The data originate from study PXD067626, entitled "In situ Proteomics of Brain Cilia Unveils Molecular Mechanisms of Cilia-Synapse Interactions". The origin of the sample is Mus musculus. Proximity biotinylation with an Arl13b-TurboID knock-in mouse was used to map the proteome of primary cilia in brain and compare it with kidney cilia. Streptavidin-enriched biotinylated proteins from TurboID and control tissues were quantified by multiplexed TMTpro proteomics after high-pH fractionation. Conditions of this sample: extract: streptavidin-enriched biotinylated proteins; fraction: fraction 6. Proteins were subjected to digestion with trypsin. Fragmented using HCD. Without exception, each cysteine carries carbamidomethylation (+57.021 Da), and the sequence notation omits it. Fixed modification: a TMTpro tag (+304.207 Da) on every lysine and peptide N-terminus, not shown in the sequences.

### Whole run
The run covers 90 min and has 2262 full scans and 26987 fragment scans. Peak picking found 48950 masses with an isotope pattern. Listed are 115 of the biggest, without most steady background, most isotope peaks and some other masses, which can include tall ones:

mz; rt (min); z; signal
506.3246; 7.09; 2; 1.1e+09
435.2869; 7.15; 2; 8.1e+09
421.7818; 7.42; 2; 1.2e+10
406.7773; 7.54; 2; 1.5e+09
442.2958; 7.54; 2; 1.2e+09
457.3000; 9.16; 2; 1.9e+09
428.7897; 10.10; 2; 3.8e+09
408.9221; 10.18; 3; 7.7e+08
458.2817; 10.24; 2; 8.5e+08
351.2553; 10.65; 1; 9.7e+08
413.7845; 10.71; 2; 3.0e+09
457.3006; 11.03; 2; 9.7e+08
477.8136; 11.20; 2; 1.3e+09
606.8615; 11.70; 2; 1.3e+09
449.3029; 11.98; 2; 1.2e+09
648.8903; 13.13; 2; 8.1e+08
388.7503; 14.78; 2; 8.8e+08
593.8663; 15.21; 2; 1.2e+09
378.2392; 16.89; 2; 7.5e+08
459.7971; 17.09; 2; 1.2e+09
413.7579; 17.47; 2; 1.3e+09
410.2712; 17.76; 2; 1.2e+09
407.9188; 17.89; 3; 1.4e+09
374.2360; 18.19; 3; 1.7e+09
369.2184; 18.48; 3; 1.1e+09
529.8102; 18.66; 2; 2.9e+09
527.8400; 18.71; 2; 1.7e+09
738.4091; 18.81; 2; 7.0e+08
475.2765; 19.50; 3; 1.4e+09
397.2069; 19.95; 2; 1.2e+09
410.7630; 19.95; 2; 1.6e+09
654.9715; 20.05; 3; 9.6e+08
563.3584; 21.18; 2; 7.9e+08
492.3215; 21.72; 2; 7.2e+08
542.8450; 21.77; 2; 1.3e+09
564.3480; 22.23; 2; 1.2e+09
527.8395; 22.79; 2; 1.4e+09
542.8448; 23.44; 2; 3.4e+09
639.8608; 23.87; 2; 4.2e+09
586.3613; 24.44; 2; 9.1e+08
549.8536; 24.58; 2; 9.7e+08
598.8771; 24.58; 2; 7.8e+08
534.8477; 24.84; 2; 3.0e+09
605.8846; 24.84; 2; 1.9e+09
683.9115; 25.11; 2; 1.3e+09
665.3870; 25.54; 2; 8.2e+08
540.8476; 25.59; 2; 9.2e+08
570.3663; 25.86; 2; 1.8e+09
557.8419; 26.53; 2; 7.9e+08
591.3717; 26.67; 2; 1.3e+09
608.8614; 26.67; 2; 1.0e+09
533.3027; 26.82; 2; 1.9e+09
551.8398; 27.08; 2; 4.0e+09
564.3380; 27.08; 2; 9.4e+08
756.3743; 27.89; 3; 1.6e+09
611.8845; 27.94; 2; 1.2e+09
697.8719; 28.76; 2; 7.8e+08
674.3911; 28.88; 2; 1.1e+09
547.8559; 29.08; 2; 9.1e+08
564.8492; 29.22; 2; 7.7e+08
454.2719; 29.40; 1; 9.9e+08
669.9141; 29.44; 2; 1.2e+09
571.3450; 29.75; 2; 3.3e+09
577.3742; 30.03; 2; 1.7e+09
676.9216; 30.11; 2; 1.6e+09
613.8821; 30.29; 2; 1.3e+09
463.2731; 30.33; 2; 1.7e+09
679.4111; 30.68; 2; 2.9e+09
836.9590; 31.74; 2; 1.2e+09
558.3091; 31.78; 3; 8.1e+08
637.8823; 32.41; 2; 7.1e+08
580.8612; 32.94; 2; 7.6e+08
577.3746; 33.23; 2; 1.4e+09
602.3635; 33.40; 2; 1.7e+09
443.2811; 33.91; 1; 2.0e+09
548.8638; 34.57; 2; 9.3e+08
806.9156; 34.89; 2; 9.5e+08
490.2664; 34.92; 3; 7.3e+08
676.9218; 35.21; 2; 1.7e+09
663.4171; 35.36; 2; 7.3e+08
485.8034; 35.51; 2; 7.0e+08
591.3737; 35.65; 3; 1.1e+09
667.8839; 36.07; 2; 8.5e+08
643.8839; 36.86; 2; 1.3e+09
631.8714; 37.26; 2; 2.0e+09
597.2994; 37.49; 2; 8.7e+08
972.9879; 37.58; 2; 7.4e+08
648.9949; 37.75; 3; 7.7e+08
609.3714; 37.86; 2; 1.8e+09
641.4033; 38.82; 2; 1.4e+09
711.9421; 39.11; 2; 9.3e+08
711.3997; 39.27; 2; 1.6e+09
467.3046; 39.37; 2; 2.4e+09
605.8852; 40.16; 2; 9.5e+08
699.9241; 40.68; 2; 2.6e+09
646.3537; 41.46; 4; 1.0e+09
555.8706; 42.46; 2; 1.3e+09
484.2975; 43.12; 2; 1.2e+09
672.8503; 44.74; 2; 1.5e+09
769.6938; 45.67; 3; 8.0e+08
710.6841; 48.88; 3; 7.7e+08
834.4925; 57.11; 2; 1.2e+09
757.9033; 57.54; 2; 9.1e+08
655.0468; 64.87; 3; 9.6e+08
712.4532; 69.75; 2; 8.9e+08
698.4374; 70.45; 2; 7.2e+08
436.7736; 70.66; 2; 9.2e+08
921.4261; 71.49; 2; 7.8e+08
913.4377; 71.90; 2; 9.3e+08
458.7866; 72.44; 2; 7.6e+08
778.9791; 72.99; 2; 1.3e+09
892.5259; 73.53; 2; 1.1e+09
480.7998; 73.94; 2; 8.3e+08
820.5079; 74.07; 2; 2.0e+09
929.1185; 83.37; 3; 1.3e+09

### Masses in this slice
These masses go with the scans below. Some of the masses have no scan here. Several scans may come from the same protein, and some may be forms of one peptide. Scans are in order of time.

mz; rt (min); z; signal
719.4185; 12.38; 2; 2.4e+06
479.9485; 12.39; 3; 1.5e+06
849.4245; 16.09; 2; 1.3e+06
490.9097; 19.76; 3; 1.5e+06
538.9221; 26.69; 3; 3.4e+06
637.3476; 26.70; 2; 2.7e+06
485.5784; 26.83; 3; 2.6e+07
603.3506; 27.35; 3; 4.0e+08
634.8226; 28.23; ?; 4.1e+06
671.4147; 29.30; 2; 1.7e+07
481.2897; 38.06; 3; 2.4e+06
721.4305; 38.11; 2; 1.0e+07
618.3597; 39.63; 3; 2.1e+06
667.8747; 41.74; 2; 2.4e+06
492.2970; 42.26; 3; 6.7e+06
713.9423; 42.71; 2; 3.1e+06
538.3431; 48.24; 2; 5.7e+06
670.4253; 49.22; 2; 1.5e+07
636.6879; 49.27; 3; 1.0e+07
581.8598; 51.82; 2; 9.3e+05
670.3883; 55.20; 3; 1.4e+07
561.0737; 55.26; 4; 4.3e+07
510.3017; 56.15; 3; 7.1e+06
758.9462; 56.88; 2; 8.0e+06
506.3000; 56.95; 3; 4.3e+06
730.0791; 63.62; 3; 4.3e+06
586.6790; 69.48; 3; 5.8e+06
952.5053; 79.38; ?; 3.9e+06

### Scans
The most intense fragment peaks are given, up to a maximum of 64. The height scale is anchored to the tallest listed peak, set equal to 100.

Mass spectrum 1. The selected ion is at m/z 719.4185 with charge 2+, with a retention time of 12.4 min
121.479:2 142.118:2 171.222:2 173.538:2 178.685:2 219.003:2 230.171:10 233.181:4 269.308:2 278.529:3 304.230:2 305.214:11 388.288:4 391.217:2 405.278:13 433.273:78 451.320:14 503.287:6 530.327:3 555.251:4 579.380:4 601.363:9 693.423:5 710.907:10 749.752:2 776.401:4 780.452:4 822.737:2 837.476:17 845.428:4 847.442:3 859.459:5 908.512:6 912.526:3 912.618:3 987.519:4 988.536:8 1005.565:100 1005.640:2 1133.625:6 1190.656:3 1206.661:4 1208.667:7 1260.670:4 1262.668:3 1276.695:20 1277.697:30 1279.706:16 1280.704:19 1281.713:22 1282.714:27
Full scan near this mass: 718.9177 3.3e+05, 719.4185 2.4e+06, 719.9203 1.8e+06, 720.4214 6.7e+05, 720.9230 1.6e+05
Ions assigned: tag ion (305.214); a1 (405.278); b1 (433.273); y1 (451.320); y7++ (503.287); b2 (530.327); int PAGSNQ (555.251); y2 (579.380); b3 (601.363); y3 (693.423); precursor-NH3++ (710.907); y4 (780.452); y5 (837.476); b6 (859.459); y6 (908.512); b7 (987.519); y7-NH3 (988.536); y7 (1005.565)
Best match: QPAGSNQK
Confidence: 99%

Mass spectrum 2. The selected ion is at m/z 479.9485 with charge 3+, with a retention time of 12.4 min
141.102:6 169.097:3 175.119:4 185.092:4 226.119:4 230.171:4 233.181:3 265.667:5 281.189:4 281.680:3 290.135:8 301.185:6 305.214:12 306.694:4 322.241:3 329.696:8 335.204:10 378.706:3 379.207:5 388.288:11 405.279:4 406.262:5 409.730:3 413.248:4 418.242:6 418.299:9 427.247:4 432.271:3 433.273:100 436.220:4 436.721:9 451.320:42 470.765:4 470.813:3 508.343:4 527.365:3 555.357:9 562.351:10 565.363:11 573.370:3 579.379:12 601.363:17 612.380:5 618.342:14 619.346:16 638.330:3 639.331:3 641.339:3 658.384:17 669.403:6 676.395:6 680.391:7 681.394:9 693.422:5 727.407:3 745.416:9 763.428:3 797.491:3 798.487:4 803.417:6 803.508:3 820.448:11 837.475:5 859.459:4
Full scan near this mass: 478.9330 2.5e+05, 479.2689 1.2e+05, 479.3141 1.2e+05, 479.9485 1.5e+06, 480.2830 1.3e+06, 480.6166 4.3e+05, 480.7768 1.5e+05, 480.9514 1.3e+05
Same neutral mass as scan 1, in a different charge state and at about the same time. The peaks in common include scan 1's b1, b3, b6, y1, y2, y3 and y5.
Ions assigned: int PA-CO (141.102); int PA (169.097); int PAG (226.119); y2-NH3++ (281.680); tag ion (305.214); a1 (405.279); b1 (433.273); y1 (451.320); y2-NH3 (562.351); a3 (573.370); y2 (579.379); b3 (601.363); b4 (658.384); y3-NH3 (676.395); y3 (693.422); b5-H2O (727.407); b5 (745.416); y4-NH3 (763.428); y5-NH3 (820.448); y5 (837.475); b6 (859.459)
Best match: QPAGSNQK
Confidence: 99%

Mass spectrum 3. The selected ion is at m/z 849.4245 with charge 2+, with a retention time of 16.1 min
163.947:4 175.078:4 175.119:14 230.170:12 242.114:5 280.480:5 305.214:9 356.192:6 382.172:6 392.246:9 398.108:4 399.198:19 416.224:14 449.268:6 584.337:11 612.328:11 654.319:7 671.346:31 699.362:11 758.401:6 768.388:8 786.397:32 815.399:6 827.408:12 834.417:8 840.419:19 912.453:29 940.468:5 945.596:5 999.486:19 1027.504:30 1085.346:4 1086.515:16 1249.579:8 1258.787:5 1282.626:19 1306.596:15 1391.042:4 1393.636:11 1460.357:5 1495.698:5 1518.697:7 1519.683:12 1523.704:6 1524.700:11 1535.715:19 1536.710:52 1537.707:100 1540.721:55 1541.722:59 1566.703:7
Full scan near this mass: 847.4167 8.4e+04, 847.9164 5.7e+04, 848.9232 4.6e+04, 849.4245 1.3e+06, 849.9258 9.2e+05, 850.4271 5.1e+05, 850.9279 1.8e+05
Ions assigned: y1 (175.119); int SPG (242.114); tag ion (305.214); b1 (392.246); y4-NH3 (399.198); y4 (416.224); b2 (449.268); a3 (584.337); b3 (612.328); y7-NH3 (654.319); y7 (671.346); b4 (699.362); a5 (758.401); b5-H2O (768.388); b5 (786.397); y9 (815.399); precursor-H2O++ (840.419); y10 (912.453); b7 (940.468); y11 (999.486); b8 (1027.504); y12 (1086.515); y13 (1249.579); b11 (1282.626); y14 (1306.596)
Best match: SGYSSPGSPGTPGSR
Confidence: 99%

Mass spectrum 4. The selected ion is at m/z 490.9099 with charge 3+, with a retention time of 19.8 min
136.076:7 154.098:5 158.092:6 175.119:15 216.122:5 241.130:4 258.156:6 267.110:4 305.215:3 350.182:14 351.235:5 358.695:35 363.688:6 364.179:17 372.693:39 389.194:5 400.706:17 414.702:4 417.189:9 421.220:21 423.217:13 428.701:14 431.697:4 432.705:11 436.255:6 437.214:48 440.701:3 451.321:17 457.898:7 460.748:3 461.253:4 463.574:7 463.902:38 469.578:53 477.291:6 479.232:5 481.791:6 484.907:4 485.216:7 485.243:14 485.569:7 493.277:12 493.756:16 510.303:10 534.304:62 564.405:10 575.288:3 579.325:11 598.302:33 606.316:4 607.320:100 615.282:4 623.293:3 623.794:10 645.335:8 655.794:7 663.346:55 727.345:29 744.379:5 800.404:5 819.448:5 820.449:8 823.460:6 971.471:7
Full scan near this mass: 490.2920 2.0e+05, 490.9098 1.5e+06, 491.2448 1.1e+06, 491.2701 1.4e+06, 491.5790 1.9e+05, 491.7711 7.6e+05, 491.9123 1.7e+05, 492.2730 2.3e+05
Ions assigned: immonium Y (136.076); y1-NH3 (158.092); y1 (175.119); y2-CH4SO (258.156); int HE (267.110); tag ion (305.215); b4-H2O++ (363.688); y5++ (364.179); b4++ (372.693); y6-CH4SO++ (400.706); y3-CH4SO (421.220); b5-NH3++ (428.701); y6++ (432.705); b1 (436.255); b5++ (437.214); precursor-CH4SO+++ (469.578); precursor-H2O+++ (484.907); y3 (485.216); b2 (493.277); b6++ (493.756); y4-CH4SO (534.304); b7++ (575.288); a3 (579.325); y4 (598.302); b3 (607.320); y5-CH4SO (663.346); y5 (727.345); b4 (744.379); y6-CH4SO (800.404); y8-CH4SO (971.471)
Best match: MGNHELYM(ox)R
Confidence: 99%

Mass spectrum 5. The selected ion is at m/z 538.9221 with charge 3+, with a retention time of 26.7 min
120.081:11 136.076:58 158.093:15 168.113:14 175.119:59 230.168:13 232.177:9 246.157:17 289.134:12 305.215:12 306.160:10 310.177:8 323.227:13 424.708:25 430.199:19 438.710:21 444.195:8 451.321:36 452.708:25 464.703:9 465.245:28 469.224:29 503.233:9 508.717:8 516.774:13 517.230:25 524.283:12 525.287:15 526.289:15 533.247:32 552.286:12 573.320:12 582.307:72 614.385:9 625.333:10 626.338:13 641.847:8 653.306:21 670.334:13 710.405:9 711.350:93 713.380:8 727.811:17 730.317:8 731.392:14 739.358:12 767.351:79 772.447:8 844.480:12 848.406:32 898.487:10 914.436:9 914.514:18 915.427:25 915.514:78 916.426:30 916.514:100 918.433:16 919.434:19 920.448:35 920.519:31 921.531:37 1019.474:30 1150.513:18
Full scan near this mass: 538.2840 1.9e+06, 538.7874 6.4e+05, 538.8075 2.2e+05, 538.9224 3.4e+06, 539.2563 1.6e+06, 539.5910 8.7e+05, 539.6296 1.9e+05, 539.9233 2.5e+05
Ions assigned: immonium Y (136.076); y1-NH3 (158.093); y1 (175.119); y2-NH3 (289.134); tag ion (305.215); y2 (306.160); y6++ (424.708); b5-NH3++ (444.195); b5++ (452.708); b1 (465.245); y3 (469.224); b6-NH3++ (508.717); b6++ (517.230); precursor-NH3+++ (533.247); y4 (582.307); b3 (653.306); y5 (711.350); a4 (739.358); b4 (767.351); y6 (848.406); y8 (1019.474); y9 (1150.513)
Best match: CMGNHELYMR
Confidence: 99%

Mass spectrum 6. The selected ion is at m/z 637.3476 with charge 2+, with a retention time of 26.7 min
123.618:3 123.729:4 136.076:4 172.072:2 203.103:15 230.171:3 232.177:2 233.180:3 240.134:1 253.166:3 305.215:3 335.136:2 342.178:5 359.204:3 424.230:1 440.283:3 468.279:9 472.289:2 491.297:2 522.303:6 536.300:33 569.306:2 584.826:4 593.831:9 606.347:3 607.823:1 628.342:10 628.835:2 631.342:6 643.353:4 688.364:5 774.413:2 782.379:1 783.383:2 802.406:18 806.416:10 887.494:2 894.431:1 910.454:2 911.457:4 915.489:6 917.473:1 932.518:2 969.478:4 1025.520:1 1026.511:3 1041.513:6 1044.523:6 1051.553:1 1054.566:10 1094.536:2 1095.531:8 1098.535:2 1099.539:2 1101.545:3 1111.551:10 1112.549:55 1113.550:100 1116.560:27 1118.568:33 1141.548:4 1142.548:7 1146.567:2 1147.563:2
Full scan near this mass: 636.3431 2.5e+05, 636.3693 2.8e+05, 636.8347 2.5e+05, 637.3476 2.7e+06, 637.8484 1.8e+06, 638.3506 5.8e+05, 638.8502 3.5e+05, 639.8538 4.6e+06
Ions assigned: immonium Y (136.076); y2 (203.103); tag ion (305.215); int YGN (335.136); y3-NH3 (342.178); y3 (359.204); a1 (440.283); b1 (468.279); y4 (472.289); b6++ (536.300); y5-NH3 (569.306); b7++ (584.826); precursor-H2O++ (628.342); precursor-NH3++ (628.835); b2 (631.342); y6 (643.353); b3 (688.364); a4 (774.413); b4 (802.406); y7 (806.416); a5 (887.494); b5 (915.489); b6-NH3 (1054.566)
Best match: YYGNIRPS
Confidence: 99%

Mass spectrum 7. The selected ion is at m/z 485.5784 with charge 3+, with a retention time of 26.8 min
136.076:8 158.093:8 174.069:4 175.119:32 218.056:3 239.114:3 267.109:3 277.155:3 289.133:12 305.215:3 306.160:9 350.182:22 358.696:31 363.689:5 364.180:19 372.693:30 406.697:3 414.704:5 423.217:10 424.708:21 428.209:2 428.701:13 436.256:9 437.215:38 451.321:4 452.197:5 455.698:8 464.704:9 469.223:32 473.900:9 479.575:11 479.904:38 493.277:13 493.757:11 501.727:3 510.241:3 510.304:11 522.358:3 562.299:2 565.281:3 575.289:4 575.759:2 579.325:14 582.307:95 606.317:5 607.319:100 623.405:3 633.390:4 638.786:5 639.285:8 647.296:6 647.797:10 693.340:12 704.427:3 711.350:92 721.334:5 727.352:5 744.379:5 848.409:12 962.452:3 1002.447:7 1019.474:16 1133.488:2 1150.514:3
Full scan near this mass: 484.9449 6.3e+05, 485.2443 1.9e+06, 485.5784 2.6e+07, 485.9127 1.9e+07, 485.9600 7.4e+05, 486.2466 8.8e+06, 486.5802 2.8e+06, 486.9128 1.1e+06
Against scan 4, the neutral mass is about 15.99 Da lighter. Shared peaks include scan 4's b2, b3, b4, b4++, b5++, b6++, b7++ and y1. Shifted by that mass, divided by the ion's charge: scan 4's y3 to 469.223, y4 to 582.307, y5 to 711.350, y6++ to 424.708.
Ions assigned: immonium Y (136.076); y1-NH3 (158.093); y1 (175.119); int HE-CO (239.114); int HE (267.109); int LY (277.155); y2-NH3 (289.133); tag ion (305.215); y2 (306.160); b4-H2O++ (363.689); b4-NH3++ (364.180); b4++ (372.693); y6++ (424.708); b5-H2O++ (428.209); b5-NH3++ (428.701); b1 (436.256); b5++ (437.215); y3-NH3 (452.197); y3 (469.223); precursor-H2O+++ (479.575); precursor-NH3+++ (479.904); b2 (493.277); b6++ (493.757); y8-NH3++ (501.727); y8++ (510.241); y4-NH3 (565.281); b7++ (575.289); a3 (579.325); y4 (582.307); b3 (607.319); y5-H2O (693.340); y5 (711.350); b4-NH3 (727.352); b4 (744.379); y6 (848.409); y7 (962.452); y8-NH3 (1002.447); y8 (1019.474)
Best match: MGNHELYMR
Confidence: 99%

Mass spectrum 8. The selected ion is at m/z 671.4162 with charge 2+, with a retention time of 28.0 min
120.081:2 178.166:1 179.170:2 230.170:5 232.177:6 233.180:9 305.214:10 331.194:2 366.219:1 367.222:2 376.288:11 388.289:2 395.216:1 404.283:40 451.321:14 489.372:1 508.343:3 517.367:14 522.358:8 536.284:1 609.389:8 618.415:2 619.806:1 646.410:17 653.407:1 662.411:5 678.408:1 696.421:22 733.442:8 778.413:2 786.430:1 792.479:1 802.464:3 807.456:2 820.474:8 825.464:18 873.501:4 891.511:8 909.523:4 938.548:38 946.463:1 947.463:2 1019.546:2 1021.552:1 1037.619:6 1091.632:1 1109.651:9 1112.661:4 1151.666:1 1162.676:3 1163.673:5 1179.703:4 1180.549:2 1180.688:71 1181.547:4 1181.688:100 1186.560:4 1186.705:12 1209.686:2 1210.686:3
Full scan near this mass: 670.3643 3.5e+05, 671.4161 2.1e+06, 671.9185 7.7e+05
Ions assigned: tag ion (305.214); a1 (376.288); b1 (404.283); y1 (451.321); a2 (489.372); b2 (517.367); y2 (522.358); y3 (609.389); a3 (618.415); b3 (646.410); precursor-H2O++ (662.411); y4-H2O (678.408); y4 (696.421); b4 (733.442); a5 (792.479); b5-H2O (802.464); y5-H2O (807.456); b5 (820.474); y5 (825.464); b6-H2O (873.501); b6 (891.511); y6 (938.548)
Best match: VIESSAK
Confidence: 99%

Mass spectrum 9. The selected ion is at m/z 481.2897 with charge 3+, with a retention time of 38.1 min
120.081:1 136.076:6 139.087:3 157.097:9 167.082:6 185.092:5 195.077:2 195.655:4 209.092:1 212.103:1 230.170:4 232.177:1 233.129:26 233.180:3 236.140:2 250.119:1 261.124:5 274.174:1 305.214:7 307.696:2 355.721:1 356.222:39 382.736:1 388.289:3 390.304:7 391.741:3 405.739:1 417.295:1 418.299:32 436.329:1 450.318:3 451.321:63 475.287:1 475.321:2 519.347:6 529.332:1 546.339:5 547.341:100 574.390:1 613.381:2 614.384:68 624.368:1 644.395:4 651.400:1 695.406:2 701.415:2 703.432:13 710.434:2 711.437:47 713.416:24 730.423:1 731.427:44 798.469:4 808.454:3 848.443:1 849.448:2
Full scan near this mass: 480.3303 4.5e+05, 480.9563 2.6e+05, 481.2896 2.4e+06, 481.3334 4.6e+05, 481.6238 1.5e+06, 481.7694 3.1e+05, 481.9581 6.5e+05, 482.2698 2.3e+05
Ions assigned: immonium Y (136.076); int PS-CO (157.097); int PS-H2O (167.082); int PS (185.092); int PY-CO (233.129); int PY (261.124); tag ion (305.214); y2++ (307.696); y3++ (356.222); a1 (390.304); b1 (418.299); y1 (451.321); precursor-H2O+++ (475.287); a2 (519.347); b2-H2O (529.332); b2 (547.341); y2 (614.384); b3 (644.395); a4 (703.432); y3 (711.437); b4-H2O (713.416); b4 (731.427); y4 (798.469)
Best match: IEPSPYK
Confidence: 99%

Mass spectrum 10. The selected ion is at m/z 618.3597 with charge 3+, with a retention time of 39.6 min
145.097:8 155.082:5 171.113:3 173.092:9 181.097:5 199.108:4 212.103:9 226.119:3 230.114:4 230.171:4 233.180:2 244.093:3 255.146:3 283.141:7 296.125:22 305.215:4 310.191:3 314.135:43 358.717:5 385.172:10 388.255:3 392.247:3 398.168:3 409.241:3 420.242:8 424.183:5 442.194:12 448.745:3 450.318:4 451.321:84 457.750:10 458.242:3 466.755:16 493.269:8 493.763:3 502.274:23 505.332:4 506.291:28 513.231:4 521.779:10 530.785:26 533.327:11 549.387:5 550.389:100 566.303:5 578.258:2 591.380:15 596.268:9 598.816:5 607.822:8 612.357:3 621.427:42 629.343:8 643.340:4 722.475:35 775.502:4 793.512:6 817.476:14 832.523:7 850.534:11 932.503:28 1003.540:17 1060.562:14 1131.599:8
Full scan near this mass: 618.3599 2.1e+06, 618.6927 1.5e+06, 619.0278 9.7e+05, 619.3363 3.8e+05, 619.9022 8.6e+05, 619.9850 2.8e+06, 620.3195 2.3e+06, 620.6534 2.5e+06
Ions assigned: int AT-CO (145.097); int AT-H2O (155.082); int AV (171.113); int AT (173.092); int PT-H2O (181.097); int PT (199.108); int GAT-H2O (212.103); int GAT (230.114); int DAG (244.093); int PTD-H2O (296.125); tag ion (305.215); int PTD (314.135); int PTDA (385.172); y5-H2O++ (388.255); b1 (392.247); int PTDAG (442.194); y1 (451.321); b2 (506.291); int PTDAGA (513.231); y2 (550.389); a3 (591.380); precursor-H2O+++ (612.357); y3 (621.427); y4 (722.475); y5-H2O (775.502); y5 (793.512); b5 (817.476); y6-H2O (832.523); y6 (850.534); b6 (932.503); b7 (1003.540); b8 (1060.562); b9 (1131.599)
Best match: SNLPTDAGATAVK
Confidence: 99%

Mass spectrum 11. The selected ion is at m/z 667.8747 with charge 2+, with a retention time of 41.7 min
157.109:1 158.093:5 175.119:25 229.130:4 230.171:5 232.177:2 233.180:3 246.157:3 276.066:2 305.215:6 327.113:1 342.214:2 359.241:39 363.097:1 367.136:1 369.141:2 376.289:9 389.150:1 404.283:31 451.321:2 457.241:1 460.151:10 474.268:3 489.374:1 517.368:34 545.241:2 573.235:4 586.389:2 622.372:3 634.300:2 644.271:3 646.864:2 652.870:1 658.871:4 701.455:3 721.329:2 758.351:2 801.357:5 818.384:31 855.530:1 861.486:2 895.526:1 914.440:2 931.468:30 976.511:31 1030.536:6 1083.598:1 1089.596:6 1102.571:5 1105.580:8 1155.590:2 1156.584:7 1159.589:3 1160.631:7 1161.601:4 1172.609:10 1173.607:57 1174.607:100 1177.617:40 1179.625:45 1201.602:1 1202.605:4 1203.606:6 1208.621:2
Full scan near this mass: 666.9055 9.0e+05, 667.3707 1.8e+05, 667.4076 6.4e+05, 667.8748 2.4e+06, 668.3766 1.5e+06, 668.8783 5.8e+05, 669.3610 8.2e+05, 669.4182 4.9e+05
Ions assigned: y1-H2O (157.109); y1-NH3 (158.093); y1 (175.119); y2-NH3 (229.130); y2 (246.157); int CD (276.066); tag ion (305.215); y3-NH3 (342.214); y3 (359.241); int SCD (363.097); a1 (376.289); int CDL (389.150); b1 (404.283); y4-NH3 (457.241); int PSCD (460.151); y4 (474.268); a2 (489.374); b2 (517.368); int PSCDL (573.235); y5 (634.300); int PSCDLA (644.271); precursor-H2O++ (658.871); b4 (701.455); y6 (721.329); y7-NH3 (801.357); y7 (818.384); b5 (861.486); y8-NH3 (914.440); y8 (931.468); b6 (976.511); b7 (1089.596); b8 (1160.631)
Best match: VLPSCDLAR
Confidence: 99%

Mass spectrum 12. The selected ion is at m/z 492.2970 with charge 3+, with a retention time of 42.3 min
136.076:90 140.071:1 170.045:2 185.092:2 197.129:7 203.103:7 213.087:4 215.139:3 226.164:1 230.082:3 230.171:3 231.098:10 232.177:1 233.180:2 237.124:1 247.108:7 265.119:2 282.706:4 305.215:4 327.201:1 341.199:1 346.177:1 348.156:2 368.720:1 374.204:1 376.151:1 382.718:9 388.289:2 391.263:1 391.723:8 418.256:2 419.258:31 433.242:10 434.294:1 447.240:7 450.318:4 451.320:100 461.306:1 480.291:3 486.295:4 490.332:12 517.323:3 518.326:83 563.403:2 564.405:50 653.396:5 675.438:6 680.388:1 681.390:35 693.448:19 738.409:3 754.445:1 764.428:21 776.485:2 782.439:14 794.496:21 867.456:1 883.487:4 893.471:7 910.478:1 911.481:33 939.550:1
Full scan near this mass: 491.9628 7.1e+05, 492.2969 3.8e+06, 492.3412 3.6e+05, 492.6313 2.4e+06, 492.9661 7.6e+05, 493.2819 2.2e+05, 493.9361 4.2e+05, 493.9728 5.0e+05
Ions assigned: immonium Y (136.076); int TE-CO (203.103); int TE-H2O (213.087); y1++ (226.164); int TE (231.098); int YT-CO (237.124); int YT-H2O (247.108); int YT (265.119); y2++ (282.706); tag ion (305.215); a1 (391.263); b1 (419.258); y1-NH3 (434.294); y1 (451.320); precursor-H2O+++ (486.295); a2 (490.332); b2 (518.326); y2 (564.405); a3 (653.396); y3-H2O (675.438); b3 (681.390); y3 (693.448); a4 (754.445); b4-H2O (764.428); y4-H2O (776.485); b4 (782.439); y4 (794.496); a5 (883.487); b5-H2O (893.471); b5 (911.481); y5-H2O (939.550)
Best match: NVYTEIK
Confidence: 99%

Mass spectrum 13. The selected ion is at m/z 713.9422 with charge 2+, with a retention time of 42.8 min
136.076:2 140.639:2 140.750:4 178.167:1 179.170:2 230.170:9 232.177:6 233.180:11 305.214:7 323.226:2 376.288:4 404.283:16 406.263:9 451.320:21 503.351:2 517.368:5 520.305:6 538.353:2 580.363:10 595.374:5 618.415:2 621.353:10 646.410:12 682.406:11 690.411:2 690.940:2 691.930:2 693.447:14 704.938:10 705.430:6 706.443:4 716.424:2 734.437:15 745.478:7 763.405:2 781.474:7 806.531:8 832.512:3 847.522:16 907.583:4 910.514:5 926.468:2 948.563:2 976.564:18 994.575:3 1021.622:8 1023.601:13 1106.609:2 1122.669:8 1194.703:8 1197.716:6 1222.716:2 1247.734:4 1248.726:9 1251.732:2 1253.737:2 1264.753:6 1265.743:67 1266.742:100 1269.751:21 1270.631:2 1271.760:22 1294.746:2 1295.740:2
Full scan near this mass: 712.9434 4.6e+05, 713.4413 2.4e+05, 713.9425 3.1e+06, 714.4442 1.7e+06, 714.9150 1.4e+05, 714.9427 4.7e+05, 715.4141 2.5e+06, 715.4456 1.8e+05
Ions assigned: tag ion (305.214); b1 (406.263); y1 (451.320); b2 (520.305); y2 (580.363); b3 (621.353); y3 (693.447); precursor-H2O++ (704.938); precursor-NH3++ (705.430); a4 (706.443); b4-H2O (716.424); b4 (734.437); y4 (806.531); b5 (847.522); y5 (907.583); a6 (948.563); b6 (976.564); y6 (1021.622)
Best match: TNTLLEK
Confidence: 99%

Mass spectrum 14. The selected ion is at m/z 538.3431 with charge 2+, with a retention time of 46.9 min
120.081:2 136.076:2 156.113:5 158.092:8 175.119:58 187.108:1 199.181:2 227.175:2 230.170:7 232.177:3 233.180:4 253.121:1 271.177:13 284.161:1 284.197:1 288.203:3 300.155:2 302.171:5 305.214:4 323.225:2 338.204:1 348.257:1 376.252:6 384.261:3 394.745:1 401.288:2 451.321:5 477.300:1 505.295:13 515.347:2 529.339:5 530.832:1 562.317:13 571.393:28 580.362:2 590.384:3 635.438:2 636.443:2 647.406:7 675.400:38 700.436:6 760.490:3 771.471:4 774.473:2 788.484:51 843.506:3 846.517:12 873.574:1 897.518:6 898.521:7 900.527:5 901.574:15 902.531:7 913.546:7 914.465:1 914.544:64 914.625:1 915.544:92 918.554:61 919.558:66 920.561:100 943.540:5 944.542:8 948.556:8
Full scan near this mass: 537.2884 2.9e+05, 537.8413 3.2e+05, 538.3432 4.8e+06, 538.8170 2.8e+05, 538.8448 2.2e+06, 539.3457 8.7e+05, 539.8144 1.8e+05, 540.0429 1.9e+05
Ions assigned: y1-NH3 (158.092); y1 (175.119); y2-NH3 (271.177); int GLL (284.197); y2 (288.203); int EGL (300.155); tag ion (305.214); a1 (348.257); b1 (376.252); y3-NH3 (384.261); y3 (401.288); a2 (477.300); b2 (505.295); precursor-H2O++ (529.339); b3 (562.317); y5 (571.393); a4 (647.406); b4 (675.400); y6 (700.436); a5 (760.490); b5 (788.484); a6 (873.574); b6 (901.574)
Best match: AEGLLLR
Confidence: 95%

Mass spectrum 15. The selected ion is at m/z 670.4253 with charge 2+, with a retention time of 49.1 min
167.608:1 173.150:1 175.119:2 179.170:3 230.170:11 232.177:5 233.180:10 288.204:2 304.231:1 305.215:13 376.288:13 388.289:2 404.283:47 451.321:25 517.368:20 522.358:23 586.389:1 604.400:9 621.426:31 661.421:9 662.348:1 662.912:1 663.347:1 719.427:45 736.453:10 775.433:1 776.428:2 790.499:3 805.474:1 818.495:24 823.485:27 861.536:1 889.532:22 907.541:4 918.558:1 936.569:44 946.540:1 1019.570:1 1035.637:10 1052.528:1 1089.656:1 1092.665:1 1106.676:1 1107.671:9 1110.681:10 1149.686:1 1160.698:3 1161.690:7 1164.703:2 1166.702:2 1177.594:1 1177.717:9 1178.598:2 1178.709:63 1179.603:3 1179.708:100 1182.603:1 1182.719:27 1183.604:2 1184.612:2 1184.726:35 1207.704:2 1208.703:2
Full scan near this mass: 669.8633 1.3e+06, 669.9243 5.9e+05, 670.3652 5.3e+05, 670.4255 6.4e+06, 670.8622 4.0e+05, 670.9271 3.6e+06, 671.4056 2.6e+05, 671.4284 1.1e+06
Ions assigned: tag ion (305.215); a1 (376.288); b1 (404.283); y1 (451.321); b2 (517.368); y2 (522.358); b3-H2O (586.389); b3 (604.400); y3 (621.426); precursor-H2O++ (661.421); b4 (719.427); y4 (736.453); a5 (790.499); y5-H2O (805.474); b5 (818.495); y5 (823.485); a6 (861.536); b6 (889.532); y6-H2O (918.558); y6 (936.569)
Best match: VLSDVAK
Confidence: 99%

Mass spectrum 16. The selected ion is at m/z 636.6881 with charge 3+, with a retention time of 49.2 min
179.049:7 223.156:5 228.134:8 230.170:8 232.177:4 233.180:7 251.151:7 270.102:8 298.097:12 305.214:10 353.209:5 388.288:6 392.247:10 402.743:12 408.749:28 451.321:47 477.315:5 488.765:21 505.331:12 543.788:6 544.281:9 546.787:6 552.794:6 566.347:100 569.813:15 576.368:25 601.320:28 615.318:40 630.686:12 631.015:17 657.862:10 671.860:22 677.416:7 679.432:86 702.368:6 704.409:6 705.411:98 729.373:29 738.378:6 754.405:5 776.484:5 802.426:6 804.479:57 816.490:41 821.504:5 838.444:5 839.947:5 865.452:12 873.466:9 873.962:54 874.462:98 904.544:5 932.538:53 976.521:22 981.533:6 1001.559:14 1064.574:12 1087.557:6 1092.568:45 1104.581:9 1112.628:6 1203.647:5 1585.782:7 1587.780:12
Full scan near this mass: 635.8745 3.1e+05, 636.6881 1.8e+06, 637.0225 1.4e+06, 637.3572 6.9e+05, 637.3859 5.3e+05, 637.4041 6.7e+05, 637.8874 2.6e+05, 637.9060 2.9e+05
Ions assigned: int HL-CO (223.156); int VQ (228.134); int HL (251.151); int CH-CO (270.102); int CH (298.097); tag ion (305.214); b1 (392.247); y4++ (408.749); y1 (451.321); y5++ (488.765); b2 (505.331); y6-H2O++ (543.788); y6-NH3++ (544.281); y6++ (552.794); y2 (566.347); b3 (576.368); b8++ (615.318); precursor-H2O+++ (630.686); precursor-NH3+++ (631.015); b9++ (671.860); a4 (677.416); y3 (679.432); y9++ (702.368); b4 (705.411); b10++ (729.373); a5 (776.484); b5 (804.479); y4 (816.490); a6 (904.544); b6 (932.538); y5 (976.521); a7 (1064.574); y6-NH3 (1087.557); b7 (1092.568); y6 (1104.581); y7 (1203.647)
Best match: SLAEVQCHLDK
Confidence: 99%

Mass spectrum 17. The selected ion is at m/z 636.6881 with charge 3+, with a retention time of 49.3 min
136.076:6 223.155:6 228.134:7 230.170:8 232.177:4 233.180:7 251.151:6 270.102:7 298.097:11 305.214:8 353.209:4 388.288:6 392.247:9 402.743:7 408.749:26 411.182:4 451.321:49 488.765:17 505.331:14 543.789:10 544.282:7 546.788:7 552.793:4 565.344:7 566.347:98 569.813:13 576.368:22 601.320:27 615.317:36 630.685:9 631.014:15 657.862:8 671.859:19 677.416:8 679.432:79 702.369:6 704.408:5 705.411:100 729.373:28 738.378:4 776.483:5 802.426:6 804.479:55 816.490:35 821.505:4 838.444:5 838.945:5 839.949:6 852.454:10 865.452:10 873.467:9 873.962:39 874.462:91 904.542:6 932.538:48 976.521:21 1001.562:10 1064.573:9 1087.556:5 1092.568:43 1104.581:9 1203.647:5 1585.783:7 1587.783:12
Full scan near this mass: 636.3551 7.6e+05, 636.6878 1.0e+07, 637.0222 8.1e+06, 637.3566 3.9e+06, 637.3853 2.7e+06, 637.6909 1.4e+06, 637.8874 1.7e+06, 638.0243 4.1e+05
The same precursor as scan 16 and at about the same time. Shared peaks include that scan's y4, y4++, y5, y5++, y6, y6++, y7 and y9++.
Ions assigned: int HL-CO (223.155); int VQ (228.134); int HL (251.151); int CH-CO (270.102); int CH (298.097); tag ion (305.214); b1 (392.247); y4++ (408.749); int CHL (411.182); y1 (451.321); y5++ (488.765); b2 (505.331); y6-H2O++ (543.789); y6-NH3++ (544.282); y6++ (552.793); y2 (566.347); b3 (576.368); b8++ (615.317); precursor-H2O+++ (630.685); precursor-NH3+++ (631.014); b9++ (671.859); a4 (677.416); y3 (679.432); y9++ (702.369); b4 (705.411); b10++ (729.373); a5 (776.483); b5 (804.479); y4 (816.490); a6 (904.542); b6 (932.538); y5 (976.521); a7 (1064.573); y6-NH3 (1087.556); b7 (1092.568); y6 (1104.581); y7 (1203.647)
Best match: SLAEVQCHLDK
Confidence: 99%

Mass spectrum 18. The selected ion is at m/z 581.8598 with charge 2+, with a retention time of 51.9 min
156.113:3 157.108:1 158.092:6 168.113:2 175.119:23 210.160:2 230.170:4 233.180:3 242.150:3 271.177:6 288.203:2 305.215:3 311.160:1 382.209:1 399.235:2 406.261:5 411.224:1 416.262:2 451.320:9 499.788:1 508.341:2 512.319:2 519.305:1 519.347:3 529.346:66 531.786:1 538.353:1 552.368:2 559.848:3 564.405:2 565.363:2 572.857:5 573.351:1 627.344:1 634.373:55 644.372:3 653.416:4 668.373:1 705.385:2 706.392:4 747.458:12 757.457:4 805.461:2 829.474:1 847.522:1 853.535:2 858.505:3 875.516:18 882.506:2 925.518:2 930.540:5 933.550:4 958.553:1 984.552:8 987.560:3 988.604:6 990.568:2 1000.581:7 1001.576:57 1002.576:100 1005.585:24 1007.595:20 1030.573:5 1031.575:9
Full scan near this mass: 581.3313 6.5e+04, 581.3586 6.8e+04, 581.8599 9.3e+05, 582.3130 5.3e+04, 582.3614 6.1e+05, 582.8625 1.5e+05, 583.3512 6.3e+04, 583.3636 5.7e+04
Ions assigned: y1-H2O (157.108); y1-NH3 (158.092); y1 (175.119); int IQ (242.150); y2-NH3 (271.177); y2 (288.203); tag ion (305.215); y3-NH3 (399.235); b1 (406.261); y3 (416.262); y4-NH3 (512.319); b2 (519.347); y4 (529.346); precursor-H2O++ (572.857); precursor-NH3++ (573.351); y5-NH3 (627.344); b3 (634.373); y5 (644.372); b4 (747.458); y6 (757.457); a5 (847.522); b5 (875.516); b6 (988.604)
Best match: TLDIQLR
Confidence: 99%

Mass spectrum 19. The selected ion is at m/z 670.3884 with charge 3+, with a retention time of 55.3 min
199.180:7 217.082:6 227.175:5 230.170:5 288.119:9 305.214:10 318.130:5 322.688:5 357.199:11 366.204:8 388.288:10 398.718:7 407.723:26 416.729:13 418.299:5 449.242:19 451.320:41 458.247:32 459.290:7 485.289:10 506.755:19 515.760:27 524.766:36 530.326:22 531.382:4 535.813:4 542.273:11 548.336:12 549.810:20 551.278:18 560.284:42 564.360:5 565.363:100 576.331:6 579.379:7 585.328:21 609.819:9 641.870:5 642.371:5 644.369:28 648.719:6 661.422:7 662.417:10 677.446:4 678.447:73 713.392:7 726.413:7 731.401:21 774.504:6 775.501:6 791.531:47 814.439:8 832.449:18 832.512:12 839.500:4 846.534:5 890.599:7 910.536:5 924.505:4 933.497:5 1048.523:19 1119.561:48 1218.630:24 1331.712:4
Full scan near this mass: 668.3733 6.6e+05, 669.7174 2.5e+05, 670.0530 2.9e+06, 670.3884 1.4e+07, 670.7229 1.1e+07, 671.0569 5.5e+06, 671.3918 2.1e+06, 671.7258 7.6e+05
Ions assigned: int LL-CO (199.180); int TD (217.082); int LL (227.175); int TDA (288.119); tag ion (305.214); int TTD (318.130); y1 (451.320); b2 (459.290); b3 (530.326); y2-NH3 (548.336); y2 (565.363); b4 (644.369); y3-NH3 (661.422); y3 (678.447); b5-H2O (713.392); b5 (731.401); y4-NH3 (774.504); y4 (791.531); b6-H2O (814.439); b6 (832.449); y5 (890.599); b7 (933.497); b8 (1048.523); b9 (1119.561); b10 (1218.630); b11 (1331.712)
Best match: PGANSTTDAVLLNK
Confidence: 99%

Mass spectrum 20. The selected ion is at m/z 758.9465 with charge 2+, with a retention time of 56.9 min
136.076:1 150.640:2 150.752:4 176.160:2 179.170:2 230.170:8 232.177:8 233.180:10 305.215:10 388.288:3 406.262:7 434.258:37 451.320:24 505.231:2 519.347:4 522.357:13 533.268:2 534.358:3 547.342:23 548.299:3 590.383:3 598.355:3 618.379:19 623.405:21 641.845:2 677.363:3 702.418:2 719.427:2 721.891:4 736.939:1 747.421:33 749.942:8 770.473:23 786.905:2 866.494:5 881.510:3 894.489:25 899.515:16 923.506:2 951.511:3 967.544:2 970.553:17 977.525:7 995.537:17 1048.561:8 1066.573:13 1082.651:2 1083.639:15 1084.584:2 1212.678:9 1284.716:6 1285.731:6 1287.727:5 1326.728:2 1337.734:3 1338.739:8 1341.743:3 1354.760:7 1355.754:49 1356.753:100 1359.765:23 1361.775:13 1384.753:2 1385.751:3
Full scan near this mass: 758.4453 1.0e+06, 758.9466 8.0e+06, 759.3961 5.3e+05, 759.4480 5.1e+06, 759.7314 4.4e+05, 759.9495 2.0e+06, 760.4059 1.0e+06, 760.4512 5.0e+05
Ions assigned: tag ion (305.215); a1 (406.262); b1 (434.258); y1 (451.320); a2 (519.347); y2 (522.357); b2 (547.342); a3 (590.383); b3 (618.379); y3 (623.405); a4 (719.427); b4 (747.421); precursor-H2O++ (749.942); y4 (770.473); a5 (866.494); y5-H2O (881.510); b5 (894.489); y5 (899.515); a6 (967.544); y6 (970.553); b6-H2O (977.525); b6 (995.537); b7-H2O (1048.561); b7 (1066.573); y7 (1083.639)
Best match: ELAEFTAK
Confidence: 99%

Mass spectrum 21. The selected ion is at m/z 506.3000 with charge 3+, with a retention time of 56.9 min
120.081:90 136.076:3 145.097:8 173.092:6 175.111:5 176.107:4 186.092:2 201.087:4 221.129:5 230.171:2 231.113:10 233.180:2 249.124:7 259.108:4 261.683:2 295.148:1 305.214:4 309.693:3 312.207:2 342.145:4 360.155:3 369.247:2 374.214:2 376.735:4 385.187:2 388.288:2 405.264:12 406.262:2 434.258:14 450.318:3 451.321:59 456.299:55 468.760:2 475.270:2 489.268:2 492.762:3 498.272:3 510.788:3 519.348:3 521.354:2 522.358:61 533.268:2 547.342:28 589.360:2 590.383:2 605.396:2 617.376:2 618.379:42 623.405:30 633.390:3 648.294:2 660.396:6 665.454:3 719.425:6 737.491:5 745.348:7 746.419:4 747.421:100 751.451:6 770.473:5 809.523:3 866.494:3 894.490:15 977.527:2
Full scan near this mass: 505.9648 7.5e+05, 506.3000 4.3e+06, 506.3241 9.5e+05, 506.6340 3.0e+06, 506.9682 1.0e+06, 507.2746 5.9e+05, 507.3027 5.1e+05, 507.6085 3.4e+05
Same neutral mass as scan 20, in a different charge state and at about the same time. Recurring here: that scan's b2, b3, b4, b5, y1, y2, y3 and y4.
Ions assigned: immonium F (120.081); int TA-CO (145.097); int TA (173.092); int AE (201.087); int FT-CO (221.129); int FT-H2O (231.113); int FT (249.124); y2++ (261.683); tag ion (305.214); y3++ (312.207); y4-H2O++ (376.735); a1 (406.262); b1 (434.258); y1 (451.321); a2 (519.348); y2 (522.358); b2 (547.342); a3 (590.383); y3-H2O (605.396); b3 (618.379); y3 (623.405); a4 (719.425); b4 (747.421); y4 (770.473); a5 (866.494); b5 (894.490); b6-H2O (977.527)
Best match: ELAEFTAK
Confidence: 99%

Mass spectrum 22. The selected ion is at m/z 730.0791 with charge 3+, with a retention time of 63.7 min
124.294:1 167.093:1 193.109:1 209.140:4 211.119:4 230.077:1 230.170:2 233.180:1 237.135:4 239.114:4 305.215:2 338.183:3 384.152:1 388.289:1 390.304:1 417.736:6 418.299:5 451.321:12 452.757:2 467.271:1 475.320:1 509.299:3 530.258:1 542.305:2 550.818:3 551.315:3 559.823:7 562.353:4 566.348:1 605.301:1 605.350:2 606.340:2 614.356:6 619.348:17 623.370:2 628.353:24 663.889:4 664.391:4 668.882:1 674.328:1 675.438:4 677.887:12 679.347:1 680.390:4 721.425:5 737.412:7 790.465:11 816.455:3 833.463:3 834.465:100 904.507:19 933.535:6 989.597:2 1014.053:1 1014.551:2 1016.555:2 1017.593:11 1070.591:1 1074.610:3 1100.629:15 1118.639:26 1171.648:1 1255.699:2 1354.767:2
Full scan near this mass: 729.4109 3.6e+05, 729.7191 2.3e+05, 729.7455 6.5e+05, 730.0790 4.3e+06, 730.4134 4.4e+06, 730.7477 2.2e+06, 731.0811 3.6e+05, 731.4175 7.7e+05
Ions assigned: int HV-CO (209.140); int TH-CO (211.119); int DN (230.077); int HV (237.135); int TH (239.114); tag ion (305.215); int THV (338.183); int PGGGN(deam) (384.152); a1 (390.304); y6++ (417.736); b1 (418.299); y1 (451.321); y7++ (467.271); b2 (475.320); b3 (562.353); y2 (566.348); y3-NH3 (606.340); b9-H2O++ (619.348); y3 (623.370); b9++ (628.353); b10-H2O++ (668.882); b4 (675.438); b10++ (677.887); y4 (680.390); y5 (737.412); b5 (790.465); y6 (834.465); b6 (904.507); y7 (933.535); a7 (989.597); b7 (1017.593); y8 (1070.591); b8-H2O (1100.629); b8 (1118.639); y9 (1171.648); b9 (1255.699); b10 (1354.767)
Best match: IGSLDNITHVPGGGN(deam)K
Confidence: 99%

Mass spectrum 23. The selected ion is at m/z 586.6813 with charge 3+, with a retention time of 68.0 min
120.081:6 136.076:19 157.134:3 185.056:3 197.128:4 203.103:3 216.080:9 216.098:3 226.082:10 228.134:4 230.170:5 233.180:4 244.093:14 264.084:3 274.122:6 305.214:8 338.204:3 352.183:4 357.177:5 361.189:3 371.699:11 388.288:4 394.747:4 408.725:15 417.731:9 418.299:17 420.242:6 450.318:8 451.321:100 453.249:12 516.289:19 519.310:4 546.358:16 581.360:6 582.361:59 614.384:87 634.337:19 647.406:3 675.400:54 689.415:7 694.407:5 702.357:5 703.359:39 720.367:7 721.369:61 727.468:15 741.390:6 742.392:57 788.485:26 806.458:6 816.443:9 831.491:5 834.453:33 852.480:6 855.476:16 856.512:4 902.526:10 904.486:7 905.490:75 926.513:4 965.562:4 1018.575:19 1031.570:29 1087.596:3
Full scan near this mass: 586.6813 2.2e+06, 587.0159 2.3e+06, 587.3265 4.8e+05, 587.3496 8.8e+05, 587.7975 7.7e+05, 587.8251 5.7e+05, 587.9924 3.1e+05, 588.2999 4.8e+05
Ions assigned: immonium Y (136.076); tag ion (305.214); int ELN (357.177); b1 (418.299); y4-NH3++ (420.242); y1 (451.321); b2 (546.358); y2 (614.384); a3 (647.406); b3 (675.400); y3 (727.468); b4 (788.485); y4 (856.512); b5 (902.526); b6 (1031.570)
Best match: IQELNEIYK
Confidence: 99%

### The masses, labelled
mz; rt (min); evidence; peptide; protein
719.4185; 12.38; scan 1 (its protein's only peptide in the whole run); QPAGSNQK; Nolc1 (rests on one peptide)
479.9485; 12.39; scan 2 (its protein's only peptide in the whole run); QPAGSNQK; Nolc1 (rests on one peptide)
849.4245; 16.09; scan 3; SGYSSPGSPGTPGSR; Mapt
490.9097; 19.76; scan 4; MGNHELYM(ox)R; Rdx (or a close relative)
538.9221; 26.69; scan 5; CMGNHELYMR; Rdx (or a close relative)
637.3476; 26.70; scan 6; YYGNIRPS; Itpr1
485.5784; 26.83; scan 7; MGNHELYMR; Rdx (or a close relative)
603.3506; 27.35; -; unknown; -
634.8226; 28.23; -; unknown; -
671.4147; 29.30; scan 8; VIESSAK; Dop1a
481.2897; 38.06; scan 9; IEPSPYK; Tm9sf2
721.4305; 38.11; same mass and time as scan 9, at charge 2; IEPSPYK; Tm9sf2
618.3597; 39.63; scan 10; SNLPTDAGATAVK; Prex1
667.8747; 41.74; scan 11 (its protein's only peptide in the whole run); VLPSCDLAR; Dhrs1 (rests on one peptide)
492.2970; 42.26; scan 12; NVYTEIK; Itpr1 (or a close relative)
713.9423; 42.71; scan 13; TNTLLEK; Dop1a
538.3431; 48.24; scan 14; AEGLLLR; Ift172 (or a close relative)
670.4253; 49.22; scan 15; VLSDVAK; Itpr1
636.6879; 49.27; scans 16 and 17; SLAEVQCHLDK; Itpr1
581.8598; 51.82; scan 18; TLDIQLR; Rnf31
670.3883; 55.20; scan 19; PGANSTTDAVLLNK; Itpr1
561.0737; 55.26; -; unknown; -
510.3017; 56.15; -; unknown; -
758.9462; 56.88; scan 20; ELAEFTAK; Rdx
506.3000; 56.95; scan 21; ELAEFTAK; Rdx
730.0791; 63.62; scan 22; IGSLDNITHVPGGGN(deam)K; Mapt
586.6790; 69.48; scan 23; IQELNEIYK; Mcf2l
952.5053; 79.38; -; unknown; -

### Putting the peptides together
- Scans 3 and 22: 2 peptides of Microtubule-associated protein tau (Mapt, P10637). These scans cover residues 487-501 and 646-661 of its 733 residues.
- Scans 4, 5, 7, 20 and 21: 3 peptides of Radixin (Rdx, P26043). These scans cover residues 284-293 and 420-427 of its 583 residues. 2 of the peptides could also come from a close relative.
- Scans 6, 12, 15, 16, 17 and 19: 5 peptides of Inositol 1,4,5-trisphosphate-gated calcium channel ITPR1 (Itpr1, P11881). These scans cover residues 78-91, 1389-1395, 1538-1544, 1743-1750 and 1790-1800 of its 2749 residues. 1 of the peptides could also come from a close relative.
- Scans 8 and 13: 2 peptides of Protein DOP1A (Dop1a, Q8BL99). These scans cover residues 165-171 and 1498-1504 of its 2399 residues.